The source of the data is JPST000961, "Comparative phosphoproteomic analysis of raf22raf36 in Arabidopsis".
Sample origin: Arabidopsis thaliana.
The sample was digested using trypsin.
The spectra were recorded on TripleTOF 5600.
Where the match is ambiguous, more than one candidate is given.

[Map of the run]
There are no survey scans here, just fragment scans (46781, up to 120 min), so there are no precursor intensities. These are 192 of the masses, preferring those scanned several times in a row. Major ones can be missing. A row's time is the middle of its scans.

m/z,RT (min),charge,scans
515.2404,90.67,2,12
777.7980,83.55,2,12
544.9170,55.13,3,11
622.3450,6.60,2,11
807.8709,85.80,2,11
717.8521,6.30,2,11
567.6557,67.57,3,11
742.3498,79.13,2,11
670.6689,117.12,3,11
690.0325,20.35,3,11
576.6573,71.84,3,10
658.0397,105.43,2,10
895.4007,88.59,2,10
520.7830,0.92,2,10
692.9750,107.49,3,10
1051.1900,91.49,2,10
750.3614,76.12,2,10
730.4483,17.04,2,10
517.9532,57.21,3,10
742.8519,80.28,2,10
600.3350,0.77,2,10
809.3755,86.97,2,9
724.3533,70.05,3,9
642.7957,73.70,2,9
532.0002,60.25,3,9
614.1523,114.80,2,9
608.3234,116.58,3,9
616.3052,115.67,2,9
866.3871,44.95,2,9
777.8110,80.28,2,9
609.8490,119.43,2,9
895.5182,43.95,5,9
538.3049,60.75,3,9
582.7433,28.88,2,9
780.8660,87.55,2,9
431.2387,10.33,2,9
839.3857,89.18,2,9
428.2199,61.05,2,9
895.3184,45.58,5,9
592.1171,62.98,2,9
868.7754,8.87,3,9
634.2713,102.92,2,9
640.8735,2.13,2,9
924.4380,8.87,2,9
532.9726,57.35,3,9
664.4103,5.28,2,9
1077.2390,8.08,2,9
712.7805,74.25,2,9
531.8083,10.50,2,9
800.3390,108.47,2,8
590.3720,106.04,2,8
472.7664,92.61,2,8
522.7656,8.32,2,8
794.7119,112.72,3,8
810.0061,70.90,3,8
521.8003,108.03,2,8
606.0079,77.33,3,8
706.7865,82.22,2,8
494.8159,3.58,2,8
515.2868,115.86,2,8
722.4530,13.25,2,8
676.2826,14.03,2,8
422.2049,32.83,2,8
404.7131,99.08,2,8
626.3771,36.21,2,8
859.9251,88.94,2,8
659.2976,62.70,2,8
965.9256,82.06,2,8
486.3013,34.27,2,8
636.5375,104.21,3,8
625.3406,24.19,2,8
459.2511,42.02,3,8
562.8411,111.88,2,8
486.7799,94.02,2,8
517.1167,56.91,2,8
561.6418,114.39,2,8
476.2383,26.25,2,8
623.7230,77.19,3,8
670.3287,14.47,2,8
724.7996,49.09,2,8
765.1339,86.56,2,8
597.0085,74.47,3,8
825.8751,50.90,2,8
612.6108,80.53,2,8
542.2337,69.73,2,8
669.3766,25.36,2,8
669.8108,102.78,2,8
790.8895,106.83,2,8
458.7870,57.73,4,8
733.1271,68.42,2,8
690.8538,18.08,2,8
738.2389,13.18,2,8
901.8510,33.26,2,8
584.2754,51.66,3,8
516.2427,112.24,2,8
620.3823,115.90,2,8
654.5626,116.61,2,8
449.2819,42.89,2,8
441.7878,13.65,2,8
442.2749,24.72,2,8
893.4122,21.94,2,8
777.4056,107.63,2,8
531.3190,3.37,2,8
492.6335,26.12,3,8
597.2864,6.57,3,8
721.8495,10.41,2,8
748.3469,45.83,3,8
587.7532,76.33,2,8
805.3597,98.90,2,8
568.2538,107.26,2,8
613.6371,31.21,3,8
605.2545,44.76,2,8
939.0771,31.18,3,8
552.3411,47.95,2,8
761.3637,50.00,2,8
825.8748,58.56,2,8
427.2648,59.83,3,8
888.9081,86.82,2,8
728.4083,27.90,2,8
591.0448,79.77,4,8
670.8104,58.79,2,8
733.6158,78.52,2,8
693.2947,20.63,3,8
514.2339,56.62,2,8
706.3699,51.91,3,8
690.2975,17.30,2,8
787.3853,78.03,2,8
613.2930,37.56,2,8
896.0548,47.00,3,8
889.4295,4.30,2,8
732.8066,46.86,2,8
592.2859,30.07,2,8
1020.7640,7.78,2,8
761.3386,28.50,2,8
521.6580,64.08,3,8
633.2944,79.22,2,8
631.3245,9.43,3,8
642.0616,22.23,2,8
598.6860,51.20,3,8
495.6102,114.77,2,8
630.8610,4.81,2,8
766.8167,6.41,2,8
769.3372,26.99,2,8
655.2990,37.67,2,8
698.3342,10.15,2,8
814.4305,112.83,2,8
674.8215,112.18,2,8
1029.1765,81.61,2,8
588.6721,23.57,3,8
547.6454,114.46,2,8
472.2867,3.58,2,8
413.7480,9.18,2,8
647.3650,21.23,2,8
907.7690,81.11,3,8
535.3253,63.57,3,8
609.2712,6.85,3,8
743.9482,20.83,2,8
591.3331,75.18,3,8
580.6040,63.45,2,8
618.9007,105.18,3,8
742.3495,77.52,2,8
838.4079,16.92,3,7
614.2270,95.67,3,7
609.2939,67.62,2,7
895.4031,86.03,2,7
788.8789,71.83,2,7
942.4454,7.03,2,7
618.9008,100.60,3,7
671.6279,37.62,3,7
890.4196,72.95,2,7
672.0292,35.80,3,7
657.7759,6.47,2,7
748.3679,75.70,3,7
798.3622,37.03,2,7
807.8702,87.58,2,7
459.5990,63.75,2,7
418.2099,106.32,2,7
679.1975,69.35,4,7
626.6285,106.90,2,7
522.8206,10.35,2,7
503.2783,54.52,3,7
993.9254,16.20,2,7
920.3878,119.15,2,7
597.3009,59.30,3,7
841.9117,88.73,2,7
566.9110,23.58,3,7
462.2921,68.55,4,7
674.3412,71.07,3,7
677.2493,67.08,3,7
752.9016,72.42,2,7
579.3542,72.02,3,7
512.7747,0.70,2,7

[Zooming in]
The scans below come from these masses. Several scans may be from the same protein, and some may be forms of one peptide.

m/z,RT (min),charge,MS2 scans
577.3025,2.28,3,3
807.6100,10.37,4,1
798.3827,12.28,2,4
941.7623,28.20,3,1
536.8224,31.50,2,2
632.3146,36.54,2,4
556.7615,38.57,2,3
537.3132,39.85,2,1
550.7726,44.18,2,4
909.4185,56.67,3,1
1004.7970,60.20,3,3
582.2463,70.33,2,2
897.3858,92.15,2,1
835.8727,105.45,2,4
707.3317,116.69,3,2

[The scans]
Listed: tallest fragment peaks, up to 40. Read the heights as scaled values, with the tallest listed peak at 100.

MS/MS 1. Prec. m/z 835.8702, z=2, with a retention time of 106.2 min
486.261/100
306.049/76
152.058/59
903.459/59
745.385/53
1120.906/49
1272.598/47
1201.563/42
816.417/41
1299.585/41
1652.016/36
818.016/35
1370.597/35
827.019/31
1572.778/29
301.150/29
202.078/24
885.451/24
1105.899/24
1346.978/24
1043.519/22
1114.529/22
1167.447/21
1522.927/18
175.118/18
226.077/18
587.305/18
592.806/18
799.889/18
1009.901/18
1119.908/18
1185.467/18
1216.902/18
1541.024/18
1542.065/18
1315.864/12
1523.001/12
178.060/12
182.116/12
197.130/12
Match: NSVASAS[Phospho]ASASATPVDR (0.95)
Assigned peaks: 175.118 (y1 +R), 486.261 (y4 +PVD), 587.305 (y5 +T), 745.385 (y7 +SA), 816.417 (y8 +A), 903.459 (y9 +S), 1370.597 (y14), 301.150 (b3 +NSV), 1185.467 (b13), 885.451 (y9-H2O), 1043.519 (y11-H3PO4), 1114.529 (y12-H3PO4), 1201.563 (y13-H3PO4), 1272.598 (y14-H3PO4), 1167.447 (b13-H2O)

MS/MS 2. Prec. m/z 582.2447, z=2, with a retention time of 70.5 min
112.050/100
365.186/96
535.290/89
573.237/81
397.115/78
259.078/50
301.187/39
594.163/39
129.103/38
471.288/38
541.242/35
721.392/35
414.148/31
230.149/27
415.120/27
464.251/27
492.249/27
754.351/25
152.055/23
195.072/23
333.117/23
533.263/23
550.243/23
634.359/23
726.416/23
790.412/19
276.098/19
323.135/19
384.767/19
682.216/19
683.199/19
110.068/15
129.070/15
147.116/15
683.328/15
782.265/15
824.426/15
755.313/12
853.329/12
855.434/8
Match: QM[Oxidation]S[Phospho]SVAVAM[Oxidation]K (0.95)
Assigned peaks: 365.186 (y3 +AM[Oxidation]K), 464.251 (y4 +V), 535.290 (y5 +A), 634.359 (y6 +V), 721.392 (y7 +S), 276.098 (b2 +QM[Oxidation]), 129.103 (y1-H2O), 230.149 (y2-CH4SO), 301.187 (y3-CH4SO), 790.412 (y8-H3PO4), 259.078 (b2-NH3), 533.263 (parent-H3PO4++), 550.243 (parent-CH4SO++), 573.237 (parent-H2O++)

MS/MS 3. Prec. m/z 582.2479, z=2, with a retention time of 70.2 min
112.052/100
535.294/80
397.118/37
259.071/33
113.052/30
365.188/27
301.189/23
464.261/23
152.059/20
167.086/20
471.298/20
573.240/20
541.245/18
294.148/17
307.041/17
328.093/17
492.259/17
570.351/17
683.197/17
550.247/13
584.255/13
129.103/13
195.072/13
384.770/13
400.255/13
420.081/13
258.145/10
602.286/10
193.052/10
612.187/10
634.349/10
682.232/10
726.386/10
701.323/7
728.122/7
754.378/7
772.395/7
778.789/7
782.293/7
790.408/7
The same precursor as scan 2 and at about the same time. Recurring here: scan 2's y3, y4, y5 and y6.
Match: QM[Oxidation]S[Phospho]SVAVAM[Oxidation]K (0.50) or QM[Oxidation]SS[Phospho]VAVAM[Oxidation]K (0.50)
Localization is not certain.
Assigned peaks, assuming the first: 294.148 (y2 +M[Oxidation]K), 365.188 (y3 +A), 464.261 (y4 +V), 535.294 (y5 +A), 634.349 (y6 +V), 129.103 (y1-H2O), 301.189 (y3-CH4SO), 400.255 (y4-CH4SO), 471.298 (y5-CH4SO), 790.408 (y8-H3PO4), 259.071 (b2-NH3), 612.187 (b5-NH3), 682.232 (b6-H2O), 683.197 (b6-NH3), 701.323 (b7-H3PO4), 782.293 (b7-NH3), 550.247 (parent-CH4SO++), 573.240 (parent-H2O++), 258.145 (internal SVA)

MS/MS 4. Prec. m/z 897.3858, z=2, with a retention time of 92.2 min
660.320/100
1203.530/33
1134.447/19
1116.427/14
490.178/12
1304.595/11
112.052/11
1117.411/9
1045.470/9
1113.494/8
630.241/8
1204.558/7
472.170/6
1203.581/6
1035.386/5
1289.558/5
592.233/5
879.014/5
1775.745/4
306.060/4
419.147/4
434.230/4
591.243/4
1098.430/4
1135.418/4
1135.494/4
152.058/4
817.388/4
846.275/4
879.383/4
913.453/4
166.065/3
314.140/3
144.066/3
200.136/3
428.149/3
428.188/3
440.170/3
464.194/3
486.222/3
Match: DTSDATGTDNGVPESAEK (0.90)
Assigned peaks: 434.230 (y4), 660.320 (y6 +PE), 1045.470 (y10), 1203.530 (y12 +GT), 1304.595 (y13 +T), 419.147 (b4), 490.178 (b5 +A), 1035.386 (b11), 1134.447 (b12 +V), 472.170 (b5-H2O), 630.241 (b7-H2O), 1116.427 (b12-H2O), 1117.411 (b12-NH3)

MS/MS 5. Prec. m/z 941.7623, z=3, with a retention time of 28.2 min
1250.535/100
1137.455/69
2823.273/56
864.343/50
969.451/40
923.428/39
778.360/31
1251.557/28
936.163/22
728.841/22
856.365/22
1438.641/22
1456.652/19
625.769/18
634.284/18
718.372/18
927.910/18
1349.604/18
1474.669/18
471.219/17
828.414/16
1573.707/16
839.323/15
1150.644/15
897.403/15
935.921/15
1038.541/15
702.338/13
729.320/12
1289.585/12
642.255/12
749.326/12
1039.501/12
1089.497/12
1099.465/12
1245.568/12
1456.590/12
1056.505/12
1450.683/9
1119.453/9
Match: GGNPDSNTLISDTTTVIC[Carbamidomethyl]LDDYHSLD (0.90)
Assigned peaks: 471.219 (y4), 634.284 (y5 +Y), 864.343 (y7 +DD), 1137.455 (y9 +C[Carbamidomethyl]L), 1250.535 (y10 +I), 625.769 (y10++), 1349.604 (y11 +V), 927.910 (y16++), 642.255 (b7), 856.365 (b9 +TL), 969.451 (b10 +I), 1056.505 (b11 +S), 1474.669 (b15), 1573.707 (b16 +V), 1245.568 (b23++), 1119.453 (y9-H2O), 1289.585 (y23-NH3++), 1456.652 (b15-H2O), 2823.273 (parent)

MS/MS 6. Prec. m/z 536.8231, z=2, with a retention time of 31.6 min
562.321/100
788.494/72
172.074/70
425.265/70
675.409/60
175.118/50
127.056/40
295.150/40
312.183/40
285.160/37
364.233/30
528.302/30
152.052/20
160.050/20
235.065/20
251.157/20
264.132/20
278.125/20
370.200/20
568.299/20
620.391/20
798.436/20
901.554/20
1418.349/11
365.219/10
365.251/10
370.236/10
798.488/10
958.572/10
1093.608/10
Match: NGILQMIKR (0.90)
Assigned peaks: 175.118 (y1 +R), 675.409 (y5), 788.494 (y6 +L), 172.074 (b2 +NG), 285.160 (b3 +I)

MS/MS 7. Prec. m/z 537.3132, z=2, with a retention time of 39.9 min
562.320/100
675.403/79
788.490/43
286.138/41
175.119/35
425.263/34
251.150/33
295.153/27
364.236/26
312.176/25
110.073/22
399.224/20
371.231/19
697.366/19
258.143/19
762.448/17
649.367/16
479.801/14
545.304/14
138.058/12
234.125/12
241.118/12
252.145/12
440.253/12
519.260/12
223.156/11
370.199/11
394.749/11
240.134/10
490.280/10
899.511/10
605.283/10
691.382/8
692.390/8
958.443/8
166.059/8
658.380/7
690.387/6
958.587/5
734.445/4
Relative to scan 6, the neutral mass is about 0.98 Da heavier. Shared peaks include that scan's y1, y5 and y6. Moved by the same mass: scan 6's b3 to 286.138.
Match: N[Deamidated]GILQMIKR (0.90)
Assigned peaks: 175.119 (y1 +R), 675.403 (y5), 788.490 (y6 +L), 394.749 (y6++), 958.587 (y8 +GI), 479.801 (y8++), 286.138 (b3 +N[Deamidated]GI), 399.224 (b4 +L), 899.511 (b8), 658.380 (y5-NH3), 258.143 (a3), 371.231 (a4)

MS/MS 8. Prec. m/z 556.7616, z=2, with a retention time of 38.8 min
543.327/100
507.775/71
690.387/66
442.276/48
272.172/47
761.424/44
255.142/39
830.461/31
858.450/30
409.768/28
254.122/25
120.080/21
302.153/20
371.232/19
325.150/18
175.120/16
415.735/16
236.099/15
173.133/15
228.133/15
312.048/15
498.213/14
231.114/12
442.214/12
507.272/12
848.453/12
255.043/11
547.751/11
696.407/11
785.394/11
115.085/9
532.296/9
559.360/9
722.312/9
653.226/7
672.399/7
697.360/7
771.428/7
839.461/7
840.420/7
Match: S[Phospho]PSAFTAVPR (0.85) or SPS[Phospho]AFTAVPR (0.10)
Localization is not certain.
Assigned peaks, assuming the first: 175.120 (y1 +R), 272.172 (y2 +P), 442.276 (y4 +AV), 543.327 (y5 +T), 690.387 (y6 +F), 761.424 (y7 +A), 848.453 (y8 +S), 255.142 (y2-NH3), 830.461 (y8-H2O), 415.735 (y8-H2O++), 325.150 (b4-H3PO4), 653.226 (b6-H2O), 840.420 (b9-H3PO4), 507.775 (parent-H3PO4++), 547.751 (parent-H2O++), 120.080 (immonium F)

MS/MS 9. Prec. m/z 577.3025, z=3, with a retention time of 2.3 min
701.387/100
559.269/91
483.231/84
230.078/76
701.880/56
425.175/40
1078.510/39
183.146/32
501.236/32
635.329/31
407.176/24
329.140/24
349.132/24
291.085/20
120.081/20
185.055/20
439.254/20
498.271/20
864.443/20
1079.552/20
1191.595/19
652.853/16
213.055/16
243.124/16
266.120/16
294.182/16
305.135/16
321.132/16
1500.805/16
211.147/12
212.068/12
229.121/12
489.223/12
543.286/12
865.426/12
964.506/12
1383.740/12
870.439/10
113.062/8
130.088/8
Match: DNVPLIDVTQHGFFK (0.99)
Assigned peaks: 294.182 (y2 +FK), 498.271 (y4 +GF), 635.329 (y5 +H), 864.443 (y7 +TQ), 1191.595 (y10 +IDV), 652.853 (y11++ +L), 701.387 (y12++ +P), 1500.805 (y13 +V), 230.078 (b2 +DN), 329.140 (b3 +V), 130.088 (y1-NH3), 1383.740 (y12-H2O), 212.068 (b2-H2O), 439.254 (internal PLID), 489.223 (internal HGFF), 120.081 (immonium F)

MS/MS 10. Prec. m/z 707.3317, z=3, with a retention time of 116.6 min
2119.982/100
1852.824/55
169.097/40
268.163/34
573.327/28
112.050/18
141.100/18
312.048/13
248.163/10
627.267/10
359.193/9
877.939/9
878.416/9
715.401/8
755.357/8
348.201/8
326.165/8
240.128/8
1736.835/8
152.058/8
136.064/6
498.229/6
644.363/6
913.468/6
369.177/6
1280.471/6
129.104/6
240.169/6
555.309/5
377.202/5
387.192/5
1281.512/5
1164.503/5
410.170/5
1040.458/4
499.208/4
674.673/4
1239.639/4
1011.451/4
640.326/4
Match: PAVPAAEEEKSS[Phospho]EAAPVETK (0.80) or PAVPAAEEEKS[Phospho]SEAAPVETK (0.10)
Localization is not certain.
Assigned peaks, assuming the first: 248.163 (y2 +TK), 377.202 (y3 +E), 573.327 (y5 +PV), 644.363 (y6 +A), 715.401 (y7 +A), 1011.451 (y9 +S[Phospho]E), 1852.824 (y17), 169.097 (b2 +PA), 268.163 (b3 +V), 129.104 (y1-H2O), 359.193 (y3-H2O), 555.309 (y5-H2O), 913.468 (y9-H3PO4), 877.939 (y17-H3PO4++), 141.100 (a2), 240.169 (a3), 674.673 (parent-H3PO4+++), 2119.982 (parent), 369.177 (internal PAAE), 627.267 (internal PAAEEE)

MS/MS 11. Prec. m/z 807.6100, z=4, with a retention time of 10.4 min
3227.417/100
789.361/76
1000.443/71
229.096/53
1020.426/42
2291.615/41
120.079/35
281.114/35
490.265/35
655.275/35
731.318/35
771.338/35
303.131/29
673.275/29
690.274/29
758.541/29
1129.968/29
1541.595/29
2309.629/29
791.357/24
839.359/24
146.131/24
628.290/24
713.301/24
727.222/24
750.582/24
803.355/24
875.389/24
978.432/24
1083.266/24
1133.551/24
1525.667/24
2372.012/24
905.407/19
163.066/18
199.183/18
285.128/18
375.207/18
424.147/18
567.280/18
Match: GGNPDSNTLISDTTTVIC[Glutathione]LDDYHSLDR (0.40) or none of these (0.60)
Assigned peaks: 490.265 (y4), 905.407 (y7 +DYH), 1020.426 (y8 +D), 1541.595 (y10 +C[Glutathione]L), 978.432 (y14++), 1129.968 (y17++ +SDT), 2372.012 (y18 +I), 791.357 (y18+++), 1000.443 (y24+++), 750.582 (y24++++), 229.096 (b3 +GGN), 424.147 (b5-NH3), 839.359 (b9-NH3), 803.355 (parent-NH3++++), 3227.417 (parent), 303.131 (internal SNT), 628.290 (internal PDSNTL)

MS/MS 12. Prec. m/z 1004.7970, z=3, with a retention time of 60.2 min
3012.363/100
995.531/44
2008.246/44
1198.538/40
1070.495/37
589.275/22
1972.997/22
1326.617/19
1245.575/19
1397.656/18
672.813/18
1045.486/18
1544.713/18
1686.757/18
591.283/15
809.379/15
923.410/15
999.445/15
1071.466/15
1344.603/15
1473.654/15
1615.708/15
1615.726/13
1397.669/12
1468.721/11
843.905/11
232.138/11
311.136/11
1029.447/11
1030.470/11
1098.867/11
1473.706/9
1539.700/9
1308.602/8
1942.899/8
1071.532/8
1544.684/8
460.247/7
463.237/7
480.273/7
Match: GFGFVTM[Oxidation]SSVSEVEAAAQQFNGYELDGR (0.90)
Assigned peaks: 232.138 (y2 +GR), 460.247 (y4 +LD), 809.379 (y7 +GYE), 923.410 (y8 +N), 1070.495 (y9 +F), 1198.538 (y10 +Q), 1326.617 (y11 +Q), 1397.656 (y12 +A), 1539.700 (y14 +AA), 1029.447 (b10), 1344.603 (b13 +SEV), 1473.654 (b14 +E), 1544.684 (b15 +A), 1615.726 (b16 +A), 1686.757 (b17 +A), 1942.899 (b19 +QQ), 1308.602 (y11-H2O), 591.283 (b6-H2O), 3012.363 (parent)

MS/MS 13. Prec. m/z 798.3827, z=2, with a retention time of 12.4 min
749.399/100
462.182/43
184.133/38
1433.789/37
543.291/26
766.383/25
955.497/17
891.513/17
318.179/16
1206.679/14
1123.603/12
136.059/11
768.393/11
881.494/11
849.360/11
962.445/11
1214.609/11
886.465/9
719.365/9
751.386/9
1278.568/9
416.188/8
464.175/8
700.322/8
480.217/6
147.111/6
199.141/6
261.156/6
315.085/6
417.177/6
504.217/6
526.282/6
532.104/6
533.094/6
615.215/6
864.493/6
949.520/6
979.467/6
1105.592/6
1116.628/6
Match: GAVM[Oxidation]EILRS[Phospho]PQGNK (0.99)
Assigned peaks: 147.111 (y1 +K), 261.156 (y2 +N), 318.179 (y3 +G), 543.291 (y5 +PQ), 979.467 (y8 +LRS[Phospho]), 504.217 (b5), 886.465 (b8 +ILR), 1278.568 (b11 +S[Phospho]PQ), 849.360 (y7-NH3), 881.494 (y8-H3PO4), 962.445 (y8-NH3), 1123.603 (y10-H3PO4), 955.497 (b9-H3PO4), 749.399 (parent-H3PO4++), 766.383 (parent-CH4SO++)

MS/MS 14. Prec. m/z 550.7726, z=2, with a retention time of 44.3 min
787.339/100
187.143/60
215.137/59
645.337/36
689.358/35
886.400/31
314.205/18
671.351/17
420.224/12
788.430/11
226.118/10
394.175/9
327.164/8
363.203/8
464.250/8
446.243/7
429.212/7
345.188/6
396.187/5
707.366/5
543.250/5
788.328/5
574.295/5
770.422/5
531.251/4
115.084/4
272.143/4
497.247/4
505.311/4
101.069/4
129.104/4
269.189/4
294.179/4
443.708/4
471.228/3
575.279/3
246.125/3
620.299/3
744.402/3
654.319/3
Match: TLVPQTS[Phospho]FK (0.90) or TLVPQT[Phospho]SFK (0.05)
Localization is not certain.
Assigned peaks, assuming the first: 294.179 (y2 +FK), 787.339 (y6), 886.400 (y7 +V), 443.708 (y7++), 215.137 (b2 +TL), 314.205 (b3 +V), 363.203 (y3-H3PO4), 464.250 (y4-H3PO4), 689.358 (y6-H3PO4), 788.430 (y7-H3PO4), 187.143 (a2), 226.118 (internal PQ), 327.164 (internal PQT), 101.069 (immonium Q)

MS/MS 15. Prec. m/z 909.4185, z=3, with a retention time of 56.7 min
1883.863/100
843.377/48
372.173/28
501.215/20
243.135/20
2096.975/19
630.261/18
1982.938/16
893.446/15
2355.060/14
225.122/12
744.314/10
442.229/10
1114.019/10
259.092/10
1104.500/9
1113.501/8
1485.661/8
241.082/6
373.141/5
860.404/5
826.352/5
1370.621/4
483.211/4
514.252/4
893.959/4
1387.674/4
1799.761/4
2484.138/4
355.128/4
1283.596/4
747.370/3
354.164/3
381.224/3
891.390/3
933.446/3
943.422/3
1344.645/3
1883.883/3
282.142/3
Match: [Acetyl]-SIEEENVPTTVDSGAADTTVKS[Phospho]PEK (0.85) or none of these (0.15)
Assigned peaks: 1283.596 (y12), 1370.621 (y13 +S), 1485.661 (y14 +D), 1883.863 (y18), 1982.938 (y19 +V), 2096.975 (y20 +N), 1113.501 (y21++ +E), 2355.060 (y22 +E), 2484.138 (y23 +E), 243.135 (b2 +[Acetyl]-SI), 372.173 (b3 +E), 501.215 (b4 +E), 630.261 (b5 +E), 744.314 (b6 +N), 843.377 (b7 +V), 442.229 (y4-H3PO4), 1387.674 (y14-H3PO4), 893.446 (y18-H3PO4++), 933.446 (y18-H2O++), 1104.500 (y21-H2O++), 225.122 (b2-H2O), 354.164 (b3-H2O), 483.211 (b4-H2O), 826.352 (b7-NH3), 241.082 (internal EE-H2O), 259.092 (internal EE), 514.252 (internal PTTVD)

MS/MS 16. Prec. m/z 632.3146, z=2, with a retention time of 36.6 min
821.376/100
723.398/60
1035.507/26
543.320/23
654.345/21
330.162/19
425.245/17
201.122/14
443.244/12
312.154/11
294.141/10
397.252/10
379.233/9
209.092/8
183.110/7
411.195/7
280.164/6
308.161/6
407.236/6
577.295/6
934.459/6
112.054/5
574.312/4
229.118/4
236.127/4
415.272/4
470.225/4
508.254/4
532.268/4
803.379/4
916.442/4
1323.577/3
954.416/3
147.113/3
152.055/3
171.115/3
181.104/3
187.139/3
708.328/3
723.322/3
Match: EVTIPT[Phospho]PVAEK (0.99)
Assigned peaks: 147.113 (y1 +K), 543.320 (y5), 821.376 (y7 +PT[Phospho]), 411.195 (y7++), 934.459 (y8 +I), 1035.507 (y9 +T), 229.118 (b2 +EV), 330.162 (b3 +T), 443.244 (b4 +I), 723.398 (y7-H3PO4), 803.379 (y7-H2O), 916.442 (y8-H2O), 312.154 (b3-H2O), 425.245 (b4-H2O), 201.122 (a2)

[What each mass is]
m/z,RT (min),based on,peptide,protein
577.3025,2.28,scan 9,DNVPLIDVTQHGFFK,RPL27AB (or a close relative)
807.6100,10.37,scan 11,GGNPDSNTLISDTTTVIC[Glutathione]LDDYHSLDR (only a guess),"At1g32060, if the peptide is right"
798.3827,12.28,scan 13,GAVM[Oxidation]EILRS[Phospho]PQGNK,Putative extensin (Q9ZNU3)
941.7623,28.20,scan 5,GGNPDSNTLISDTTTVIC[Carbamidomethyl]LDDYHSLD,At1g32060
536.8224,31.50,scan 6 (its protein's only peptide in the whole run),NGILQMIKR,RNA polymerase II subunit A C-terminal domain phosphatase SSU72 (A0A178WB11) (rests on one peptide)
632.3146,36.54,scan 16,EVTIPT[Phospho]PVAEK,PATL1
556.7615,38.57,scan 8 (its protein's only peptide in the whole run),S[Phospho]PSAFTAVPR (site uncertain),MAPKKK5 (rests on one peptide)
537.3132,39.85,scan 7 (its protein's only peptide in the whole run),N[Deamidated]GILQMIKR,RNA polymerase II subunit A C-terminal domain phosphatase SSU72 (A0A178WB11) (rests on one peptide)
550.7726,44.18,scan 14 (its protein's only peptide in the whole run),TLVPQTS[Phospho]FK (site uncertain),Uncharacterized protein F14F8_60 (Q9LFV8) (rests on one peptide)
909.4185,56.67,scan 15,[Acetyl]-SIEEENVPTTVDSGAADTTVKS[Phospho]PEK,At2g30620
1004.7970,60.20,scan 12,GFGFVTM[Oxidation]SSVSEVEAAAQQFNGYELDGR,CP29B
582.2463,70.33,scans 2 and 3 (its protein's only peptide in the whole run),QM[Oxidation]S[Phospho]SVAVAM[Oxidation]K,FAD/NAD(P)-binding oxidoreductase family protein (A0A5S9WQ23) (rests on one peptide)
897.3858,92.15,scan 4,DTSDATGTDNGVPESAEK,HSP70-14 (or a close relative)
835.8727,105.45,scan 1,NSVASAS[Phospho]ASASATPVDR,Uncharacterized protein (A0A654EBN1)
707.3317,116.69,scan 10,PAVPAAEEEKSS[Phospho]EAAPVETK (site uncertain),PATL1

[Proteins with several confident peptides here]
- Scans 10 and 16: 2 peptides of Patellin-1 (PATL1, Q56WK6). These scans cover residues 27-37 and 158-177 of its 573 residues.